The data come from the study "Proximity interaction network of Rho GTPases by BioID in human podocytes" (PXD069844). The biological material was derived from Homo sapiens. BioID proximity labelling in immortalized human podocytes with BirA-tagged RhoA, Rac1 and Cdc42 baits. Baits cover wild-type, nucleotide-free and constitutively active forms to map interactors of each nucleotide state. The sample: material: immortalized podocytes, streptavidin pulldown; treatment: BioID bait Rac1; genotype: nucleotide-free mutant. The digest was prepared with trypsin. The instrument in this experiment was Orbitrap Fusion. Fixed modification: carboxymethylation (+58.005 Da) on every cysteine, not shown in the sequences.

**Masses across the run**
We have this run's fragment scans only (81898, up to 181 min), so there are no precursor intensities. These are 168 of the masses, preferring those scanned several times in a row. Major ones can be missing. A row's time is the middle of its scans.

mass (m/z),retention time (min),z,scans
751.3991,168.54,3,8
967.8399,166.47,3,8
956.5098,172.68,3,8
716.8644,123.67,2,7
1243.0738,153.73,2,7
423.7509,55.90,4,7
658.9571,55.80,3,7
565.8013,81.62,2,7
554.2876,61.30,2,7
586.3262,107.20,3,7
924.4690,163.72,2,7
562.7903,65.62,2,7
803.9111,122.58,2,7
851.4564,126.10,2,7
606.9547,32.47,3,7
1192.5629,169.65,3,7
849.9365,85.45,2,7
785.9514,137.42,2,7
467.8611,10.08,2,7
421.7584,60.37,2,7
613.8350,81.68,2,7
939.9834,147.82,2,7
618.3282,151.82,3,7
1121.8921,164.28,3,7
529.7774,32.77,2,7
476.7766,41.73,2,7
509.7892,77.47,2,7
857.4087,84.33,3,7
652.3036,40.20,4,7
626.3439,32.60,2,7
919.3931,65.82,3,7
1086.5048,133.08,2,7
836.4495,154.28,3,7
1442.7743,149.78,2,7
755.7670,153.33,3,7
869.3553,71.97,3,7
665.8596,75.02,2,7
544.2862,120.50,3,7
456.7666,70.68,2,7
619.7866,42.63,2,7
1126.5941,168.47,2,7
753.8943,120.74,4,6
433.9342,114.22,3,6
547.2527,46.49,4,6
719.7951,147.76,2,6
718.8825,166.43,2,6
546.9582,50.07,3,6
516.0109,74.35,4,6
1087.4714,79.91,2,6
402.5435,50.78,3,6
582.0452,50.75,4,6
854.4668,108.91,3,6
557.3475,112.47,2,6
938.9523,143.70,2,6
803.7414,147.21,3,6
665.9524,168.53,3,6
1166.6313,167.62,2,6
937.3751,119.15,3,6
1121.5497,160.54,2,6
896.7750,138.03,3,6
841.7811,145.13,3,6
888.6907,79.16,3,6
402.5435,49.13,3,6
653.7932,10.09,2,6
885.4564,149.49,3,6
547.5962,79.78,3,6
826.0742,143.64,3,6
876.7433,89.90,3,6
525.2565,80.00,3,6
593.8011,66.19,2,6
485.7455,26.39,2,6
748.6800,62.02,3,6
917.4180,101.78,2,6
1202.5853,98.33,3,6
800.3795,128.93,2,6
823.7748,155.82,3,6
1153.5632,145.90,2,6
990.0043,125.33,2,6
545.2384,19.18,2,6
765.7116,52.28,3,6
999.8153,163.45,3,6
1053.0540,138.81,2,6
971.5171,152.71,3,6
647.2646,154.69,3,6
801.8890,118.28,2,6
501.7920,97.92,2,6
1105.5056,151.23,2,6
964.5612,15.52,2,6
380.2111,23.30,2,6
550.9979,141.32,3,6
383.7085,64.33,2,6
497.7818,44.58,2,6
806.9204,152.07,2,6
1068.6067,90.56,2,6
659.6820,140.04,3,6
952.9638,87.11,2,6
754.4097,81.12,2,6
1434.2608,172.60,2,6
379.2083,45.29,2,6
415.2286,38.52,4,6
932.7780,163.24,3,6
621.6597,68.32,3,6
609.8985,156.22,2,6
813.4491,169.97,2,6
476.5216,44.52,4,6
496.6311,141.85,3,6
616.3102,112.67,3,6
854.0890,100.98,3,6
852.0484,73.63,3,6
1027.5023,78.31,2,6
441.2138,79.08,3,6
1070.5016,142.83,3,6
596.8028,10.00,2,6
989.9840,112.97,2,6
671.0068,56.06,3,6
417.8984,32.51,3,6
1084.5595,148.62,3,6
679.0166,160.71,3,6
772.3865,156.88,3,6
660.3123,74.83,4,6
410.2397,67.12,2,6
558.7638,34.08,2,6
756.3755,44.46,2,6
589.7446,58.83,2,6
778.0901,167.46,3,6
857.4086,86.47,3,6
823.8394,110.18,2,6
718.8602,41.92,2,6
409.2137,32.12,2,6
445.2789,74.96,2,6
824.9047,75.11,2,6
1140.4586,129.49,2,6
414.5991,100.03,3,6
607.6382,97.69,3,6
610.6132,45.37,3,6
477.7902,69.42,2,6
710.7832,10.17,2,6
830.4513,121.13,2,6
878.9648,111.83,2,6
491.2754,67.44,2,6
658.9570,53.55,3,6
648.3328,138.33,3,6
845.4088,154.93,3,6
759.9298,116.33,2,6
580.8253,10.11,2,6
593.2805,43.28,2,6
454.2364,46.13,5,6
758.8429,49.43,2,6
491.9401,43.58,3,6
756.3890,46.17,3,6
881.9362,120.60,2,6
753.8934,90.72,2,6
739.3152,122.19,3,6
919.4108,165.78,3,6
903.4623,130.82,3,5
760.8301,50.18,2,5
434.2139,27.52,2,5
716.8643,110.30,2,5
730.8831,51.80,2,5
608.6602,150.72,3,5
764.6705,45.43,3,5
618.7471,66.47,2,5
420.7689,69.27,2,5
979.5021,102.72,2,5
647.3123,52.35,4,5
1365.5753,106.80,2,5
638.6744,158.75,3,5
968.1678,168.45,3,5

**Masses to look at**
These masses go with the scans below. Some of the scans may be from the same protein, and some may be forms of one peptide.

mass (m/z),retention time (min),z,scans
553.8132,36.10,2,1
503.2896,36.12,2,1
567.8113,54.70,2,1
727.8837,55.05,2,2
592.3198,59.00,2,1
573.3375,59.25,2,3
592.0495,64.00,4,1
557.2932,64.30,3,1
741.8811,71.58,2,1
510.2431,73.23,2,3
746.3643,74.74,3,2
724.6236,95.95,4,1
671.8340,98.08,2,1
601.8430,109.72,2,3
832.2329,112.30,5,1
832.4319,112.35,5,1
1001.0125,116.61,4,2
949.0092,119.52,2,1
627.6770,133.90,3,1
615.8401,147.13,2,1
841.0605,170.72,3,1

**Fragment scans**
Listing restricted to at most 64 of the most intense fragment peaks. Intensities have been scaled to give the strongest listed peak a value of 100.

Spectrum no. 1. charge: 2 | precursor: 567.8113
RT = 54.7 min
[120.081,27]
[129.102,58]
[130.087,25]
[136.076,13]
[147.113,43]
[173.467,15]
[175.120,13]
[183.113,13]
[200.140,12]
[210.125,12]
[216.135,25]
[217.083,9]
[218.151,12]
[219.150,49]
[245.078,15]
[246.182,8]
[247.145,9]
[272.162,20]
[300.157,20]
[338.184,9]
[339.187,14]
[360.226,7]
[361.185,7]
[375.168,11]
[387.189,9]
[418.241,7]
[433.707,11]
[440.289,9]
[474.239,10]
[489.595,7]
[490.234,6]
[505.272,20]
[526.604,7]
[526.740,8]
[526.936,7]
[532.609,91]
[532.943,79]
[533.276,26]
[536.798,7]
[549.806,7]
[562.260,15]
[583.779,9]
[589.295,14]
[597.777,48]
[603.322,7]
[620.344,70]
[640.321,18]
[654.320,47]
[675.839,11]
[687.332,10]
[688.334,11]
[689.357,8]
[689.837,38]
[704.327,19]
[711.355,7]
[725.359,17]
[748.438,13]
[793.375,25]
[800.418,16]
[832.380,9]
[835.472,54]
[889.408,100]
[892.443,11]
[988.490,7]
Ions assigned: y1 +K at 147.113, y2 +V at 246.182, y3 +N at 360.226, y5 +PY at 620.344, y6 +K at 748.438, y7 +S at 835.472, y7++ at 418.241, b3 +(+27.99)-TGI at 300.157, b4 +S at 387.189, y1-H2O at 129.102, y1-NH3 at 130.087, y5-NH3 at 603.322, a3 at 272.162, int PYN at 375.168, int PYNV at 474.239, imm. Y at 136.076
Ranked matches:
#1 (+27.99)-TGISKPYNVK, 0.85
Source protein: Synaptojanin-2 (SYNJ2, O15056)

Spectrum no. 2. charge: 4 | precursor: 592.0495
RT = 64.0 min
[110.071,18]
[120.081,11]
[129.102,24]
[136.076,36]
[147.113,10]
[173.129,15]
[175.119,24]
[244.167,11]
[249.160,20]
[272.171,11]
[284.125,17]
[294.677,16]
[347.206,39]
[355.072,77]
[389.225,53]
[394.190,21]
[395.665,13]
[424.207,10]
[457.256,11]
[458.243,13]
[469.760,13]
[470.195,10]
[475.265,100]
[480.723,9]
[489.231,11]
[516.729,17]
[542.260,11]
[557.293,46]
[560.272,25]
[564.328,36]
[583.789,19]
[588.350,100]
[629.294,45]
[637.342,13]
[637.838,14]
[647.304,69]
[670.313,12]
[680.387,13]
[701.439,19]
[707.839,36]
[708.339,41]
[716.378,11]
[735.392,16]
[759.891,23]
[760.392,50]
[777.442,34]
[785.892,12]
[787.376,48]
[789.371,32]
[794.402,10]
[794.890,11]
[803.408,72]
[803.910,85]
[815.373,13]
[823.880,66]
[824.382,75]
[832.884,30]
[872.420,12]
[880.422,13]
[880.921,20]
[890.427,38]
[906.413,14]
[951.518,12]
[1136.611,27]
Ions assigned: y1 +R at 175.119, y3 +TA at 347.206, y4 +Q at 475.265, y5 +L at 588.350, y5++ at 294.677, y6 +I at 701.439, y8 +YS at 951.518, y10 +GQ at 1136.611, y11++ +H at 637.342, y13++ +GT at 716.378, y14++ +S at 759.891, y15++ +S at 803.408, b5 at 489.231, b6 +A at 560.272, b7 +S at 647.304, b8 +I at 760.392, b9++ +S at 424.207, b15++ at 707.839, b16++ +Y at 789.371, b17++ +S at 832.884, y4-H2O at 457.256, y4-NH3 at 458.243, y15-H2O++ at 794.402, y15-NH3++ at 794.890, b6-H2O at 542.260, b7-H2O at 629.294, b17-H2O++ at 823.880, b17-NH3++ at 824.382, b18-H2O++ at 880.422, b18-NH3++ at 880.921, imm. H at 110.071, imm. Y at 136.076, y11++ isotope at 637.838, b15++ isotope at 708.339, y15++ isotope at 803.910
Ranked matches:
#1 KSASDASISSGTHGQYSILQTAR, 0.99
Source protein: Synaptojanin-2 (SYNJ2, O15056)

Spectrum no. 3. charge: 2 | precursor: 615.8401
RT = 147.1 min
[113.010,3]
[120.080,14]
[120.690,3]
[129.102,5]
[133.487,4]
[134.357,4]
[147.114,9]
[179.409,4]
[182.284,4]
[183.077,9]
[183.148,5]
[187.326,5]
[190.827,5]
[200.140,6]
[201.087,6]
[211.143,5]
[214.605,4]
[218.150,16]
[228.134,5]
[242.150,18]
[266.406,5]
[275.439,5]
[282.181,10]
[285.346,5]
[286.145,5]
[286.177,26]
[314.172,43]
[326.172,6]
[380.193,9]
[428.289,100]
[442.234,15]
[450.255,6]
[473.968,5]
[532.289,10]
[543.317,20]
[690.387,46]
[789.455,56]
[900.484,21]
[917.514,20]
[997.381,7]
Ions assigned: y1 +K at 147.114, y2 +A at 218.150, y4 +PL at 428.289, y5 +D at 543.317, y6 +F at 690.387, y7 +V at 789.455, y8 +Q at 917.514, b2 +(+27.99)-TA at 201.087, b3 +L at 314.172, b4 +Q at 442.234, y1-H2O at 129.102, y2-H2O at 200.140, y8-NH3 at 900.484, y8-H2O++ at 450.255, b2-H2O at 183.077, a3 at 286.177, int PL-CO at 183.148, int PL at 211.143, int QV at 228.134, int LQ at 242.150, int PLA at 282.181, int DPL at 326.172, imm. F at 120.080
Ranked matches:
#1 (+27.99)-TALQVFDPLAK, 0.90
Source protein: Synaptojanin-2 (SYNJ2, O15056)

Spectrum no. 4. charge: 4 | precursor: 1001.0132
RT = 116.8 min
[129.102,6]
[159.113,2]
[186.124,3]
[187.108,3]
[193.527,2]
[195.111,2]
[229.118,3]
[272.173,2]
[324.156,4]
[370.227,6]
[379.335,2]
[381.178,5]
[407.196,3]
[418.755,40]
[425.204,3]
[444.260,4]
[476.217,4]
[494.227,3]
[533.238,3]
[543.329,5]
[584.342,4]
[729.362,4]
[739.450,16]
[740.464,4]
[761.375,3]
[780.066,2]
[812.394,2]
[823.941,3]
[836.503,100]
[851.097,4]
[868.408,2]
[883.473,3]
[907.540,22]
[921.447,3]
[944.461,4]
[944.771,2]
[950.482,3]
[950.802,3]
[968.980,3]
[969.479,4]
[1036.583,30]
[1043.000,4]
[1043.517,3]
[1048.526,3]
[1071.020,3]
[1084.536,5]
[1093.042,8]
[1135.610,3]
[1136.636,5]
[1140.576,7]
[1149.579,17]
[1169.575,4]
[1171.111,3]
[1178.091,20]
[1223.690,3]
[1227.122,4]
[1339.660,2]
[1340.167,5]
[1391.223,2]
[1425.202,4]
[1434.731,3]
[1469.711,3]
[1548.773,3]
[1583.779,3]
Ions assigned: y2 +PR at 272.173, y4 +TA at 444.260, y5 +V at 543.329, y7 +PV at 739.450, y7++ at 370.227, y8 +P at 836.503, y8++ at 418.755, y9 +A at 907.540, y10 +E at 1036.583, y16++ at 823.941, b6 at 584.342, b17++ at 968.980, b19++ +FT at 1093.042, b20++ +I at 1149.579, b21++ +G at 1178.091, b24++ +PPE at 1339.660, b20-H2O++ at 1140.576, b21-NH3++ at 1169.575, b26-NH3++ at 1425.202, int SV-CO at 159.113, int GK at 186.124, int SV at 187.108, int VE at 229.118, int PPE at 324.156, int GPPE at 381.178, int PPET at 425.204, int QFEQ at 533.238, b17++ isotope at 969.479, b24++ isotope at 1340.167
Ranked matches:
#1 TGKPLSPEEQFEQQTVHFTIGPPETSVEAPPVVTAPR, 0.90
Source protein: Synaptojanin-2 (SYNJ2, O15056)

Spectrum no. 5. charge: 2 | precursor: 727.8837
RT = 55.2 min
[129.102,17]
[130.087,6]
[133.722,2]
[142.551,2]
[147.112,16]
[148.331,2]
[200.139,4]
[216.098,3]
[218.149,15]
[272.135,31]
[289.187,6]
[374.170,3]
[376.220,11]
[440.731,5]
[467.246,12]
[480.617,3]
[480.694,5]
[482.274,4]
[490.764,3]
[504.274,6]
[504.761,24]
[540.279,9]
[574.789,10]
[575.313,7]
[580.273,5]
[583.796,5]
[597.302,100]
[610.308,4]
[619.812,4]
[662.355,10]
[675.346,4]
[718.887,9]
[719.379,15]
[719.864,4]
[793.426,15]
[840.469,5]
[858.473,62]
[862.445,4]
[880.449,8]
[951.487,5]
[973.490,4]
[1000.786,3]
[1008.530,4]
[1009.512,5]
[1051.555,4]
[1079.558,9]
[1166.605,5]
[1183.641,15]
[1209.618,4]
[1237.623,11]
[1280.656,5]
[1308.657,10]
Ions assigned: y1 +K at 147.112, y2 +A at 218.149, y3 +A at 289.187, y4 +S at 376.220, y6 +GA at 504.274, y7 +A at 575.313, y8 +S at 662.355, y10 +PV at 858.473, y11 +D at 973.490, y13 +PI at 1183.641, b2 +RD at 272.135, b4 +PI at 482.274, b5 +D at 597.302, b7 +PV at 793.426, b8 +S at 880.449, b8++ at 440.731, b9 +A at 951.487, b10 +G at 1008.530, b10++ at 504.761, b11 +A at 1079.558, b11++ at 540.279, b12++ +S at 583.796, b13 +A at 1237.623, b14 +A at 1308.657, y1-H2O at 129.102, y1-NH3 at 130.087, y2-H2O at 200.139, y10-H2O at 840.469, y13-NH3 at 1166.605, y14-H2O at 1280.656, b5-NH3 at 580.273, b8-H2O at 862.445, b9-H2O++ at 467.246, b12-H2O++ at 574.789, b13-H2O++ at 610.308, a11 at 1051.555, a13 at 1209.618, precursor-H2O++ at 718.887, precursor-NH3++ at 719.379, int SAG at 216.098
Ranked matches:
#1 RDPIDPVSAGASAAK, 0.99
Source protein: Synaptojanin-2 (SYNJ2, O15056)

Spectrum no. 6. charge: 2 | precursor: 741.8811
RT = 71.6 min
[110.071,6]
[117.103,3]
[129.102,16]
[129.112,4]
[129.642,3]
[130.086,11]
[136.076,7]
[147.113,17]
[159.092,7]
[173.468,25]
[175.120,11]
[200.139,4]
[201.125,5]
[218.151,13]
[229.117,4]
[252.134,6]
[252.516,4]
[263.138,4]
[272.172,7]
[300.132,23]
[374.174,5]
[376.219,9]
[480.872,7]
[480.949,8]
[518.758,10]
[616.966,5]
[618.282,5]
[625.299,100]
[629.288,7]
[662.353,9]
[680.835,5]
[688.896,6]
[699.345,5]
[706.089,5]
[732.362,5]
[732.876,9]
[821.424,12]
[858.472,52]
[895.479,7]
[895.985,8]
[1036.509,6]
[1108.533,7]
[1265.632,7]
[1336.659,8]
Against scan 5, this peptide measures about 27.99 Da heavier. Shared peaks include scan 5's y1, y2, y4, y8 and y10. Shifted by that mass, divided by the ion's charge: scan 5's b2 to 300.132, b5 to 625.299, b7 to 821.424, b10 to 1036.509, b10++ to 518.758.
Ions assigned: y1 +K at 147.113, y2 +A at 218.151, y4 +SA at 376.219, y8 at 662.353, y10 +PV at 858.472, b2 +(+27.99)-RD at 300.132, b5 +PID at 625.299, b7 +PV at 821.424, b10 +SAG at 1036.509, b10++ at 518.758, b13 +ASA at 1265.632, b14 +A at 1336.659, y1-H2O at 129.102, y1-NH3 at 130.086, y2-H2O at 200.139, y2-NH3 at 201.125, precursor-H2O++ at 732.876, int ID at 229.117
Ranked matches:
#1 (+27.99)-RDPIDPVSAGASAAK, 0.80
Source protein: Synaptojanin-2 (SYNJ2, O15056), if the peptide is right

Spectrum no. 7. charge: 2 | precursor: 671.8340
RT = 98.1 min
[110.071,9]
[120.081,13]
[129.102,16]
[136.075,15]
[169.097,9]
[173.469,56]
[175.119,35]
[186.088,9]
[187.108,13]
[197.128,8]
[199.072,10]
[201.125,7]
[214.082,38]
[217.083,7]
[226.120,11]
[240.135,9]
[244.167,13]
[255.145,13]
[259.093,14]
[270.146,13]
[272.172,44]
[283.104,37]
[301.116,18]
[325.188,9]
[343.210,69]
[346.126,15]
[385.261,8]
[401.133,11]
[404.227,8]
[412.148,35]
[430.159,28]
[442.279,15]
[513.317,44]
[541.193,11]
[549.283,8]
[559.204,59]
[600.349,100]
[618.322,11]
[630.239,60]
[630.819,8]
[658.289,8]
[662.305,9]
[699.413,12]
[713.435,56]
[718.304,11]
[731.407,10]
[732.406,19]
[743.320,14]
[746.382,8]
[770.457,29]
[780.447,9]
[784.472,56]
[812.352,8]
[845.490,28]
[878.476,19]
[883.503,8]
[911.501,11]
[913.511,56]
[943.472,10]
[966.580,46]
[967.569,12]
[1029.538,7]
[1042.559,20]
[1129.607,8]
Ions assigned: y1 +R at 175.119, y2 +P at 272.172, y3 +A at 343.210, y4 +V at 442.279, y5 +A at 513.317, y6 +S at 600.349, y7 +L at 713.435, y8 +A at 784.472, y9 +E at 913.511, y10 +E at 1042.559, y11 +S at 1129.607, b3 +(+27.99)-GGA at 214.082, b4 +S at 301.116, b5 +E at 430.159, b6 +E at 559.204, b7 +A at 630.239, b8 +L at 743.320, y2-NH3 at 255.145, b4-H2O at 283.104, b5-H2O at 412.148, b6-H2O at 541.193, b9-H2O at 812.352, a3 at 186.088, int AP at 169.097, int SE-H2O at 199.072, int LS at 201.125, int SE at 217.083, int EE at 259.093, int SEE at 346.126
Ranked matches:
#1 (+27.99)-GGASEEALSAVAPR, 0.90
Source protein: Synaptojanin-2 (SYNJ2, O15056)

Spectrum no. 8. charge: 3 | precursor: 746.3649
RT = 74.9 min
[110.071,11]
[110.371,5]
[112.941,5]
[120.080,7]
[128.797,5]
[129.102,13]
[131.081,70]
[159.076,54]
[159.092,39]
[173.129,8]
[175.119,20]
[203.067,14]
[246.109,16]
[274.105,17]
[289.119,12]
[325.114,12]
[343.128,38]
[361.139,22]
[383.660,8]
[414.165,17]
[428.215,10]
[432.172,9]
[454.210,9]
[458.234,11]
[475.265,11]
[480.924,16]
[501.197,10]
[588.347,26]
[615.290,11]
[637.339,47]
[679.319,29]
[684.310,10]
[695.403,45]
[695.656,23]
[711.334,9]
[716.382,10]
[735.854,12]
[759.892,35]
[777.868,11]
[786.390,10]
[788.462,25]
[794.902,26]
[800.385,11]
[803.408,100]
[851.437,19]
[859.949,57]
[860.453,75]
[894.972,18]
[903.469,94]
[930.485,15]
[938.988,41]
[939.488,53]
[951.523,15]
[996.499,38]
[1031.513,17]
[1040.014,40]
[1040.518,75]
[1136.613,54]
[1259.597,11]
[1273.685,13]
Compared with scan 2, this peptide measures about 128.10 Da lighter. The peaks in common include scan 2's y4, y5, y8, y10, y11++, y13++, y14++ and y15++. Shifted by that mass: scan 2's b5 to 361.139 (b4 here), b6 to 432.172 (b5 here).
Ions assigned: y1 +R at 175.119, y4 +QTA at 475.265, y5 +L at 588.347, y7 +SI at 788.462, y8 +Y at 951.523, y10 +GQ at 1136.613, y11 +H at 1273.685, y11++ at 637.339, y13++ +GT at 716.382, y14++ +S at 759.892, y15++ +S at 803.408, y16++ +I at 859.949, y17++ +S at 903.469, y18++ +A at 938.988, y19++ +D at 996.499, y20++ +S at 1040.014, b2 +SA at 159.076, b3 +S at 246.109, b4 +D at 361.139, b5 +A at 432.172, y4-NH3 at 458.234, y15-NH3++ at 794.902, y16-NH3++ at 851.437, y18-NH3++ at 930.485, y20-NH3++ at 1031.513, b4-H2O at 343.128, b5-H2O at 414.165, b6-H2O at 501.197, a2 at 131.081, int SD at 203.067, int ASD at 274.105, imm. H at 110.071, y16++ isotope at 860.453, y18++ isotope at 939.488, y20++ isotope at 1040.518
Ranked matches:
#1 SASDASISSGTHGQYSILQTAR, 0.99
Source protein: Synaptojanin-2 (SYNJ2, O15056)

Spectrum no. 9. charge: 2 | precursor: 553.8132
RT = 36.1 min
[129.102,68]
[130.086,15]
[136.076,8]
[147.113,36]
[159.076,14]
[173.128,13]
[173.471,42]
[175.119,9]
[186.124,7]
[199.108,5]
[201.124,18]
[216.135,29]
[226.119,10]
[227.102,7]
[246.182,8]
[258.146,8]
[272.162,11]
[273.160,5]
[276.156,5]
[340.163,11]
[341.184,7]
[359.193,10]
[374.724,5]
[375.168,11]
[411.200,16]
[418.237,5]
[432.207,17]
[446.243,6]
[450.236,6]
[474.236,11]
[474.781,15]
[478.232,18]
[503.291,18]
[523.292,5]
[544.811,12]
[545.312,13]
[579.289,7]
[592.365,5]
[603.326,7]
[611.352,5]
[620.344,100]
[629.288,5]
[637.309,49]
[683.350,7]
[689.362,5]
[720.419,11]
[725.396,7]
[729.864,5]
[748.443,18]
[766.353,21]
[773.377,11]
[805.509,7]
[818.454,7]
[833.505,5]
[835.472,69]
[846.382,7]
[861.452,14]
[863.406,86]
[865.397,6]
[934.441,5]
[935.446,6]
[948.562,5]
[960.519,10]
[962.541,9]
Compared with scan 1, the neutral mass is about 28.00 Da lighter. Recurring here: scan 1's y1, y2, y5, y6, y7 and y7++. Shifted by that mass: scan 1's b3 to 272.162, b4 to 359.193.
Ions assigned: y1 +K at 147.113, y2 +V at 246.182, y4 +YN at 523.292, y5 +P at 620.344, y6 +K at 748.443, y6++ at 374.724, y7 +S at 835.472, y7++ at 418.237, y8 +I at 948.562, y8++ at 474.781, y9++ +G at 503.291, b2 +TG at 159.076, b3 +I at 272.162, b4 +S at 359.193, b8 at 861.452, b9 +V at 960.519, y1-H2O at 129.102, y1-NH3 at 130.086, y5-NH3 at 603.326, y7-NH3 at 818.454, b4-H2O at 341.184, precursor-H2O++ at 544.811, int GIS at 258.146, int PYN at 375.168, int PYNV at 474.236, imm. Y at 136.076, precursor-H2O++ isotope at 545.312
Ranked matches:
#1 TGISKPYNVK, 0.99
Source protein: Synaptojanin-2 (SYNJ2, O15056)

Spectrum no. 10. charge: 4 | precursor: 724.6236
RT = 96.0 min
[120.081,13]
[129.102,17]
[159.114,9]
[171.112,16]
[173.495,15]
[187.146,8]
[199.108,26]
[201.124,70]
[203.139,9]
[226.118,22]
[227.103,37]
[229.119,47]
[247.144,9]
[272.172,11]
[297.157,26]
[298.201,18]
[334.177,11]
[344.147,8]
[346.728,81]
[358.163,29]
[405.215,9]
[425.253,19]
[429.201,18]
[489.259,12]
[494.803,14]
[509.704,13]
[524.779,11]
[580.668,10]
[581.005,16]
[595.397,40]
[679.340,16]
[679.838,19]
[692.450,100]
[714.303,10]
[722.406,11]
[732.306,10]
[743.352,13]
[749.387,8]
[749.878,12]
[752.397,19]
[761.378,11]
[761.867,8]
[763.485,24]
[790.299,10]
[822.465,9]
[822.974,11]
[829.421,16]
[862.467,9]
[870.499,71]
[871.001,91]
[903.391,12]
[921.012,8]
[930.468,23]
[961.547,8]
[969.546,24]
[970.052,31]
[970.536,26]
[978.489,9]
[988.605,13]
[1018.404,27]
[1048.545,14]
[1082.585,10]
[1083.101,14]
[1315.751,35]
Ions assigned: y2 +PR at 272.172, y5 +PLL at 595.397, y5++ at 298.201, y6 +P at 692.450, y6++ at 346.728, y7 +A at 763.485, y9 +PQ at 988.605, y9++ at 494.803, y12 +PET at 1315.751, y17++ at 870.499, y17+++ at 580.668, y18++ +T at 921.012, y19++ +P at 969.546, y21++ +PE at 1082.585, b2 +DL at 229.119, b3 +E at 358.163, b4 +A at 429.201, b7 +SSE at 732.306, b7-H2O at 714.303, a2 at 201.124, int PT-CO at 171.112, int PT at 199.108, int PQ at 226.118, int EP at 227.103, int PQA at 297.157, int PGAAK at 425.253, y17+++ isotope at 581.005, y17++ isotope at 871.001, y19++ isotope at 970.052
Ranked matches:
#1 DLEASSEPEPTPGAAKPETPQAPPLLPR, 0.99
Source protein: Synaptojanin-2 (SYNJ2, O15056)

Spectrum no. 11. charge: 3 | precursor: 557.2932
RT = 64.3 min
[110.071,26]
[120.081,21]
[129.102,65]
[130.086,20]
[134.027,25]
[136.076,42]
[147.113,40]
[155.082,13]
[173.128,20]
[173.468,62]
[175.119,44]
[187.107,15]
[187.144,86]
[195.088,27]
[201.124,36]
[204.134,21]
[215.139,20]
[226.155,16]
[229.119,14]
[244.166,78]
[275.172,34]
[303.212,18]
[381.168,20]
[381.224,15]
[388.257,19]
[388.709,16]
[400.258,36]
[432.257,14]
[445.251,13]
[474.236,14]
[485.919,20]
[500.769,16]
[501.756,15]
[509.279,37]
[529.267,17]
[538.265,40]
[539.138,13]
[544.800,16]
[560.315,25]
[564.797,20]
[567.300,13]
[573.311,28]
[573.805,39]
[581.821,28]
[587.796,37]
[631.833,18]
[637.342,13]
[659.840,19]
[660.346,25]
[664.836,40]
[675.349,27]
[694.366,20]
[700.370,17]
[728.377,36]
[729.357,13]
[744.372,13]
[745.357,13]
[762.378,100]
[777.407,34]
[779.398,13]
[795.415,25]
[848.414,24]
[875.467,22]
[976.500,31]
Ions assigned: y1 +R at 175.119, y2 +K at 303.212, y3 +E at 432.257, y4 +Q at 560.315, y5 +D at 675.349, y6 +S at 762.378, y7 +I at 875.467, y8 +T at 976.500, y12++ at 728.377, y12+++ at 485.919, b2 +TL at 215.139, b6 at 694.366, b7 +T at 795.415, y6-H2O at 744.372, y6-NH3 at 745.357, b7-H2O at 777.407, a2 at 187.144, a3 at 244.166, int GHW at 381.168, imm. H at 110.071
Ranked matches:
#1 TLGHWVTISDQEKR, 0.99
Source protein: Synaptojanin-2 (SYNJ2, O15056)

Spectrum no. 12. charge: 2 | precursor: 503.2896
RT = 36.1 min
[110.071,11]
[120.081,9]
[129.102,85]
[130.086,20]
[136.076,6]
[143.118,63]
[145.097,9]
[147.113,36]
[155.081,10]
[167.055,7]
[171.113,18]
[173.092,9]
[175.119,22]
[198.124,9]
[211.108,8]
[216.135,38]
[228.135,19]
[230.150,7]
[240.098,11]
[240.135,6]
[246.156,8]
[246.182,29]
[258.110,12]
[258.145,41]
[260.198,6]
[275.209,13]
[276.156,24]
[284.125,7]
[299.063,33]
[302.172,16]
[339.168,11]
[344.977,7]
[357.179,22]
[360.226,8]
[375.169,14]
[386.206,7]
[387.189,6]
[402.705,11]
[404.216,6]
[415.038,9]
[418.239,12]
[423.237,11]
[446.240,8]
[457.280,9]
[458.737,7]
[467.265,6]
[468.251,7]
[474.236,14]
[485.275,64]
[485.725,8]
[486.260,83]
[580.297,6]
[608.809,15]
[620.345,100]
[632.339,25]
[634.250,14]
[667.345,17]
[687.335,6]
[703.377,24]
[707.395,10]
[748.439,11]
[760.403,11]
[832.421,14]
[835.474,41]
Against scan 9, this peptide measures about 101.05 Da lighter. The peaks in common include scan 9's y1, y2, y5, y6, y7 and y7++. Shifted by that mass: that scan's b3 to 171.113 (b2 here), b4 to 258.145 (b3 here), b8 to 760.403 (b7 here).
Ions assigned: y1 +K at 147.113, y2 +V at 246.182, y3 +N at 360.226, y5 +PY at 620.345, y6 +K at 748.439, y7 +S at 835.474, y7++ at 418.239, b2 +GI at 171.113, b3 +S at 258.145, b7 at 760.403, y1-H2O at 129.102, y1-NH3 at 130.086, b3-H2O at 240.135, a2 at 143.118, a3 at 230.150, int PYN at 375.169, int PYNV at 474.236, imm. Y at 136.076
Ranked matches:
#1 GISKPYNVK, 0.99
Source protein: Synaptojanin-2 (SYNJ2, O15056)

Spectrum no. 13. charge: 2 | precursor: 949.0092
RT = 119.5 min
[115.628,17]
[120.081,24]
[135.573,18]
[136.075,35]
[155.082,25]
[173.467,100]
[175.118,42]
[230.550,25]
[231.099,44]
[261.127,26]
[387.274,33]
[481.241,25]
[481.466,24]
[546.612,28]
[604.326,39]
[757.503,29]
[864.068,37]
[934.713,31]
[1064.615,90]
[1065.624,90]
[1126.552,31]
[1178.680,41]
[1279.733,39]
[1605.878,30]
Ions assigned: y1 +R at 175.118, y3 +LV at 387.274, y7 at 757.503, y10 +GSY at 1064.615, b2 +TE at 231.099, imm. Y at 136.075, y10 isotope at 1065.624
Ranked matches:
#1 TELM(+15.99)QTLGSYGTIVLVR, 0.90
Source protein: Synaptojanin-2 (SYNJ2, O15056)

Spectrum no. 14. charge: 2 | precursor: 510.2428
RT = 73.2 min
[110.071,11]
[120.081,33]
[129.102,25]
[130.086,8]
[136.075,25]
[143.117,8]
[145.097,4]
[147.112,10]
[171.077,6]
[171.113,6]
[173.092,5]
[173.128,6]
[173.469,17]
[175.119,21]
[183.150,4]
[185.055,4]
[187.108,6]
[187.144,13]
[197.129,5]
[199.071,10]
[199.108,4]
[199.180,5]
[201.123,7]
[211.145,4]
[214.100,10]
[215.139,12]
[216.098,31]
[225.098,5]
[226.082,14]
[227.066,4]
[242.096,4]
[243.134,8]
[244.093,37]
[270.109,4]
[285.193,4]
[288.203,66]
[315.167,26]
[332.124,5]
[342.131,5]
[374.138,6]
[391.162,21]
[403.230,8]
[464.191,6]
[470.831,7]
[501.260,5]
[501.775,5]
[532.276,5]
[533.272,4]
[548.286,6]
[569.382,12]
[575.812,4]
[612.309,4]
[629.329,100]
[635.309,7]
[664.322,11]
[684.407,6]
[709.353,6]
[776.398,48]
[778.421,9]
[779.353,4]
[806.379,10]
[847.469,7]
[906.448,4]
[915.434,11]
Ions assigned: y1 +R at 175.119, y2 +L at 288.203, y3 +D at 403.230, y4 +E at 532.276, y5 +P at 629.329, y5++ at 315.167, y6 +F at 776.398, b2 +NE at 244.093, b3 +F at 391.162, b2-H2O at 226.082, b2-NH3 at 227.066, b3-NH3 at 374.138, a2 at 216.098, int PED at 342.131, imm. F at 120.081
Ranked matches:
#1 NEFPEDLR, 0.99
Source protein: Synaptojanin-2 (SYNJ2, O15056)

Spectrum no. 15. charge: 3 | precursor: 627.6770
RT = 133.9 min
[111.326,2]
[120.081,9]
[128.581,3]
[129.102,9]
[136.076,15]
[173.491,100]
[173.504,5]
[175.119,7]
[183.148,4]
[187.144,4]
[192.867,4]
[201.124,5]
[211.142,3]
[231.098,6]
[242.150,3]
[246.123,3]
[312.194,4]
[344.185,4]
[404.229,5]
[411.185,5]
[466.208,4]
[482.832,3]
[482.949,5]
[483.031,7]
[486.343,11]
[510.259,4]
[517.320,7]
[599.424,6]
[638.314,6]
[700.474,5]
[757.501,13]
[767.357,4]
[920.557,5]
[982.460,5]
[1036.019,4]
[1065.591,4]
Against scan 13, this peptide measures about 15.99 Da lighter. The peaks in common include scan 13's b2, y1 and y7.
Ions assigned: y1 +R at 175.119, y4 +VLV at 486.343, y5 +I at 599.424, y6 +T at 700.474, y7 +G at 757.501, y8 +Y at 920.557, b2 +TE at 231.098, b3 +L at 344.185, imm. Y at 136.076
Ranked matches:
#1 TELMQTLGSYGTIVLVR, 0.99
Source protein: Synaptojanin-2 (SYNJ2, O15056)

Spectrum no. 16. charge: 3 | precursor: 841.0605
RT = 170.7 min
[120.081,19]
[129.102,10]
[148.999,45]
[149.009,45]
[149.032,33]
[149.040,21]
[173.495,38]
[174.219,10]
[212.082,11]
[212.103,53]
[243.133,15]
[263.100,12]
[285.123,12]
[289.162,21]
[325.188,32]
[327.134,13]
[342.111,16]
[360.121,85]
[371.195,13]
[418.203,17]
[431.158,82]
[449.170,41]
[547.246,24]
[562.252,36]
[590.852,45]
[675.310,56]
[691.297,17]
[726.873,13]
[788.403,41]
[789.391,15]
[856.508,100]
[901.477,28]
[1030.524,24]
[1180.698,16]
Ions assigned: y2 +NR at 289.162, y3 +E at 418.203, y4 +E at 547.246, y5 +Q at 675.310, y6 +L at 788.403, y7 +L at 901.477, y8 +E at 1030.524, b4 at 449.170, b5 +L at 562.252, b6 +E at 691.297, b3-H2O at 360.121, b4-H2O at 431.158, a2 at 263.100, int LE at 243.133, int QEL at 371.195, imm. F at 120.081
Ranked matches:
#1 (+27.99)-DFSALESQLQDTQELLQEENR, 0.85
Source protein: Myosin-9 (MYH9, P35579)

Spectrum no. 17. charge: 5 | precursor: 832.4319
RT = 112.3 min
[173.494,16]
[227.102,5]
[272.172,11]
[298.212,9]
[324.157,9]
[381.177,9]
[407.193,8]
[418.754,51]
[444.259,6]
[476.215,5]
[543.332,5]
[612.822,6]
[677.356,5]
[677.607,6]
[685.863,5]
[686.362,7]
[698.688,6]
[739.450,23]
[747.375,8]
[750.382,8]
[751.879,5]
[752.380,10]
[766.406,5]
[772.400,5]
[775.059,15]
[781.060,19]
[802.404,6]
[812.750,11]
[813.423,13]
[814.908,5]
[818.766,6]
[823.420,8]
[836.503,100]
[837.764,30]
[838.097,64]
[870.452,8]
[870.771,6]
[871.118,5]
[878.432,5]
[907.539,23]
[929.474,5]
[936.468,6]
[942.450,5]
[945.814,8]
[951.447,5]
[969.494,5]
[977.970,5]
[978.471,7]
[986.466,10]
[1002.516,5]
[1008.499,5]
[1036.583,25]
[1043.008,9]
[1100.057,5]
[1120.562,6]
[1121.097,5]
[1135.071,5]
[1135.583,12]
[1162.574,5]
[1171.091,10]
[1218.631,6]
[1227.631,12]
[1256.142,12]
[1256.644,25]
Ions assigned: y2 +PR at 272.172, y4 +TA at 444.259, y5 +V at 543.332, y7 +PV at 739.450, y8 +P at 836.503, y8++ at 418.754, y9 +A at 907.539, y10 +E at 1036.583, b12++ at 685.863, b13++ +E at 750.382, b19++ at 1120.562, b19+++ at 747.375, b20++ +T at 1171.091, b20+++ at 781.060, b21++ +I at 1227.631, b22++ +G at 1256.142, b22+++ at 837.764, y15-H2O++ at 766.406, b17-H2O++ at 969.494, b20-NH3++ at 1162.574, b21-H2O++ at 1218.631, int PE at 227.102, int PPE at 324.157, int GPPE at 381.177, b12++ isotope at 686.362, b22+++ isotope at 838.097, b22++ isotope at 1256.644
Ranked matches:
#1 RTGKPLSPEEQFEQQTVHFTIGPPETSVEAPPVVTAPR with an M+1 precursor, 0.90
Source protein: Synaptojanin-2 (SYNJ2, O15056)

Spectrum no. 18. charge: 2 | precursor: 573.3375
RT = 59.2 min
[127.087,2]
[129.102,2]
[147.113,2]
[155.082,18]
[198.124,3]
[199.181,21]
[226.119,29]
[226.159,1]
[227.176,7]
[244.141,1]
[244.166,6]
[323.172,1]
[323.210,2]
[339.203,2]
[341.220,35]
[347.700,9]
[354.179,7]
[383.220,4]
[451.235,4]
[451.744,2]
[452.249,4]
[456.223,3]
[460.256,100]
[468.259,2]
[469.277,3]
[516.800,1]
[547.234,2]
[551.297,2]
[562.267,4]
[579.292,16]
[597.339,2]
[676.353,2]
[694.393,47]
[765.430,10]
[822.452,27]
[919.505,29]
Ions assigned: y1 +K at 147.113, y2 +P at 244.166, y3 +P at 341.220, y4 +Q at 469.277, y5 +Q at 597.339, y6 +P at 694.393, y6++ at 347.700, y7 +A at 765.430, y7++ at 383.220, y8 +G at 822.452, y9 +P at 919.505, y9++ at 460.256, y10++ +L at 516.800, b2 +LL at 227.176, y1-H2O at 129.102, y3-H2O at 323.210, y4-NH3 at 452.249, y9-NH3++ at 451.744, a2 at 199.181, int PG-CO at 127.087, int PG at 155.082, int PQ-CO at 198.124, int PQ at 226.119, int QPP at 323.172, int LPGA at 339.203, int PQQ at 354.179, int PQQP at 451.235, int PGAPQQ at 579.292
Ranked matches:
#1 LLPGAPQQPPK, 0.99
Source protein: Synaptojanin-2 (SYNJ2, O15056)

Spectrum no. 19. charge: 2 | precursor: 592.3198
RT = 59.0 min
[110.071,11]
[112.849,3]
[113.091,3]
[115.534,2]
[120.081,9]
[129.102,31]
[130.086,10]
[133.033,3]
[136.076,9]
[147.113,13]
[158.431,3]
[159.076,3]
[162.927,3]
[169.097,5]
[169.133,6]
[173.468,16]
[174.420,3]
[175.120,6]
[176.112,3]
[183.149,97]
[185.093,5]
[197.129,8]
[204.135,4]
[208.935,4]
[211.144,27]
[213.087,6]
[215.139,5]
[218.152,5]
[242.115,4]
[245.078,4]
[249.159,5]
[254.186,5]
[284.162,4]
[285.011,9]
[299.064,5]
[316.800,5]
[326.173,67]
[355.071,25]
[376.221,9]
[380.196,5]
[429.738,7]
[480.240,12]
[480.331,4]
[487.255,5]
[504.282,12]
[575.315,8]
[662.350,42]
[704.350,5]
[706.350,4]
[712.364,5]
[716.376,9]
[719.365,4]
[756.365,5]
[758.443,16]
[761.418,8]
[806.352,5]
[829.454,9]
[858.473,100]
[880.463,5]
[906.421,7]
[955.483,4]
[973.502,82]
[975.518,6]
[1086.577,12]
Compared with scan 5, this peptide measures about 271.13 Da lighter. Recurring here: that scan's y1, y2, y4, y6, y7, y8, y10 and y11. Moved by the same mass: that scan's b4 to 211.144 (b2 here), b5 to 326.173 (b3 here).
Ions assigned: y1 +K at 147.113, y2 +A at 218.152, y4 +SA at 376.221, y6 +GA at 504.282, y7 +A at 575.315, y8 +S at 662.350, y9 +V at 761.418, y10 +P at 858.473, y10++ at 429.738, y11 +D at 973.502, y11++ at 487.255, y12 +I at 1086.577, b2 +PI at 211.144, b3 +D at 326.173, y1-H2O at 129.102, y1-NH3 at 130.086, y11-H2O at 955.483, b8-H2O at 719.365, a2 at 183.149, int SA at 159.076, int PV-CO at 169.133, int DP-CO at 185.093, int PV at 197.129, int DP at 213.087, int PVS at 284.162
Ranked matches:
#1 PIDPVSAGASAAK, 0.99
Source protein: Synaptojanin-2 (SYNJ2, O15056)

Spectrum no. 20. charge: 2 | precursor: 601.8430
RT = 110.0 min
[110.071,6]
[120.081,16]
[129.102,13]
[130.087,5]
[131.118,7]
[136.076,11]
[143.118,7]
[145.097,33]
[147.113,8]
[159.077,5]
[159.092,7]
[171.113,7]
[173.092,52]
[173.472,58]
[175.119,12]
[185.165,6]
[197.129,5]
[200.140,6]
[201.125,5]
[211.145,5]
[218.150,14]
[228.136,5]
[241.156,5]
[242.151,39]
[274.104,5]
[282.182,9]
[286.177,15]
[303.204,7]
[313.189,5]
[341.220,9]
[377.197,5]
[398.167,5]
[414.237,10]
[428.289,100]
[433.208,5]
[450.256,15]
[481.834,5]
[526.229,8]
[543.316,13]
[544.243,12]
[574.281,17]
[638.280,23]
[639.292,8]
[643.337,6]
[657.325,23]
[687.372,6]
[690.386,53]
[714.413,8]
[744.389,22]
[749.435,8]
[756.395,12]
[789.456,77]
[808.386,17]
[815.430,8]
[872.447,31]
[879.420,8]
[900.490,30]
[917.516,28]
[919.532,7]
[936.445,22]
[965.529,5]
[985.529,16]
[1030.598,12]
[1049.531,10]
Relative to scan 3, the neutral mass is about 27.99 Da lighter. Shared peaks include that scan's y1, y2, y4, y5, y6, y7 and y8. Moved by the same mass: that scan's b2 to 173.092, b3 to 286.177, b4 to 414.237.
Ions assigned: y1 +K at 147.113, y2 +A at 218.150, y4 +PL at 428.289, y5 +D at 543.316, y6 +F at 690.386, y7 +V at 789.456, y8 +Q at 917.516, y9 +L at 1030.598, b2 +TA at 173.092, b3 +L at 286.177, b4 +Q at 414.237, b8 at 872.447, b9 +L at 985.529, y1-H2O at 129.102, y1-NH3 at 130.087, y2-H2O at 200.140, y2-NH3 at 201.125, y8-NH3 at 900.490, y8-H2O++ at 450.256, b6-NH3 at 643.337, a2 at 145.097, int PL at 211.145, int QV at 228.136, int LQ at 242.151, int PLA at 282.182, int ALQ at 313.189, int LQV at 341.220, imm. F at 120.081
Ranked matches:
#1 TALQVFDPLAK, 0.99
Source protein: Synaptojanin-2 (SYNJ2, O15056)

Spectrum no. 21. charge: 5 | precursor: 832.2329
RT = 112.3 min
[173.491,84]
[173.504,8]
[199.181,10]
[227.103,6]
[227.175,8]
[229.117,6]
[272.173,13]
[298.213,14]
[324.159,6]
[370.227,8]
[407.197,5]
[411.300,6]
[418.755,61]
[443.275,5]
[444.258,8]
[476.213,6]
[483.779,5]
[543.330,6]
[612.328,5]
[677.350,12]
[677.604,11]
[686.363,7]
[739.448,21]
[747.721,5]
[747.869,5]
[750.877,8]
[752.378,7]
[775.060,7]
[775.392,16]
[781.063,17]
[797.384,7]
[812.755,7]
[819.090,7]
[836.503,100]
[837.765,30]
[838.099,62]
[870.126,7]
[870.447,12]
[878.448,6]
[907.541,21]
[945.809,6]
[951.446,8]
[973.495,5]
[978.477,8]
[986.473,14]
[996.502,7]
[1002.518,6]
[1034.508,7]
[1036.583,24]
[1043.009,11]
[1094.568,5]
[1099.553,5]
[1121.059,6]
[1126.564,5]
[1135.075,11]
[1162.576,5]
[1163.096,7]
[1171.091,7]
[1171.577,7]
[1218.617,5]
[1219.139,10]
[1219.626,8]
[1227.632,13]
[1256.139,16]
Relative to scan 4, this peptide measures about 156.10 Da heavier. Recurring here: scan 4's y4, y5, y7, y7++, y8, y8++, y9 and y10. Shifted by that mass, divided by the ion's charge: that scan's b19++ to 1171.091 (b20++ here), b20++ to 1227.632 (b21++ here), b21++ to 1256.139 (b22++ here).
Ions assigned: y2 +PR at 272.173, y4 +TA at 444.258, y5 +V at 543.330, y7 +PV at 739.448, y7++ at 370.227, y8 +P at 836.503, y8++ at 418.755, y9 +A at 907.541, y10 +E at 1036.583, b4 at 443.275, b9++ at 483.779, b11++ +EQ at 612.328, b15++ at 878.448, b20++ at 1171.091, b20+++ at 781.063, b21++ +I at 1227.632, b22++ +G at 1256.139, b22+++ at 837.765, b23+++ +P at 870.126, b12-NH3++ at 677.350, b20-NH3++ at 1162.576, b21-H2O++ at 1218.617, int PE at 227.103, int VE at 229.117, int PPE at 324.159, b22+++ isotope at 838.099
Ranked matches:
#1 RTGKPLSPEEQFEQQTVHFTIGPPETSVEAPPVVTAPR, 0.90
Source protein: Synaptojanin-2 (SYNJ2, O15056)

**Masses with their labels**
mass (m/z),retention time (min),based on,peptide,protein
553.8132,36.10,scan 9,TGISKPYNVK,SYNJ2
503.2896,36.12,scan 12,GISKPYNVK,SYNJ2
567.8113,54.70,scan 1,(+27.99)-TGISKPYNVK,SYNJ2
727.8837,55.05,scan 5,RDPIDPVSAGASAAK,SYNJ2
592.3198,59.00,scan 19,PIDPVSAGASAAK,SYNJ2
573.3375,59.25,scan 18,LLPGAPQQPPK,SYNJ2
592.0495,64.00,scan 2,KSASDASISSGTHGQYSILQTAR,SYNJ2
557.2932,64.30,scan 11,TLGHWVTISDQEKR,SYNJ2
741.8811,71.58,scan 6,(+27.99)-RDPIDPVSAGASAAK (uncertain),"SYNJ2, if the peptide is right"
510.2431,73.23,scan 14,NEFPEDLR,SYNJ2
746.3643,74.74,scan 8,SASDASISSGTHGQYSILQTAR,SYNJ2
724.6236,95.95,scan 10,DLEASSEPEPTPGAAKPETPQAPPLLPR,SYNJ2
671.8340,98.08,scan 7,(+27.99)-GGASEEALSAVAPR,SYNJ2
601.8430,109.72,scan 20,TALQVFDPLAK,SYNJ2
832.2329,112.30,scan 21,RTGKPLSPEEQFEQQTVHFTIGPPETSVEAPPVVTAPR,SYNJ2
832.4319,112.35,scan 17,RTGKPLSPEEQFEQQTVHFTIGPPETSVEAPPVVTAPR with an M+1 precursor,SYNJ2
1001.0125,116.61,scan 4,TGKPLSPEEQFEQQTVHFTIGPPETSVEAPPVVTAPR,SYNJ2
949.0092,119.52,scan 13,TELM(+15.99)QTLGSYGTIVLVR,SYNJ2
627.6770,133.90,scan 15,TELMQTLGSYGTIVLVR,SYNJ2
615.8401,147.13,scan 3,(+27.99)-TALQVFDPLAK,SYNJ2
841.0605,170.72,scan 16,(+27.99)-DFSALESQLQDTQELLQEENR,MYH9

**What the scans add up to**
- Scans 1, 2, 3, 4, 5, 7, 8, 9, 10, 11, 12, 13, 14, 15, 17, 18, 19, 20 and 21: 15 peptides of Synaptojanin-2 (SYNJ2, O15056). These scans cover residues 905-929, 1121-1154, 1157-1166, 1188-1229, 1245-1282, 1446-1460 and 1471-1495 of its 1496 residues. Scan 6 may belong here too.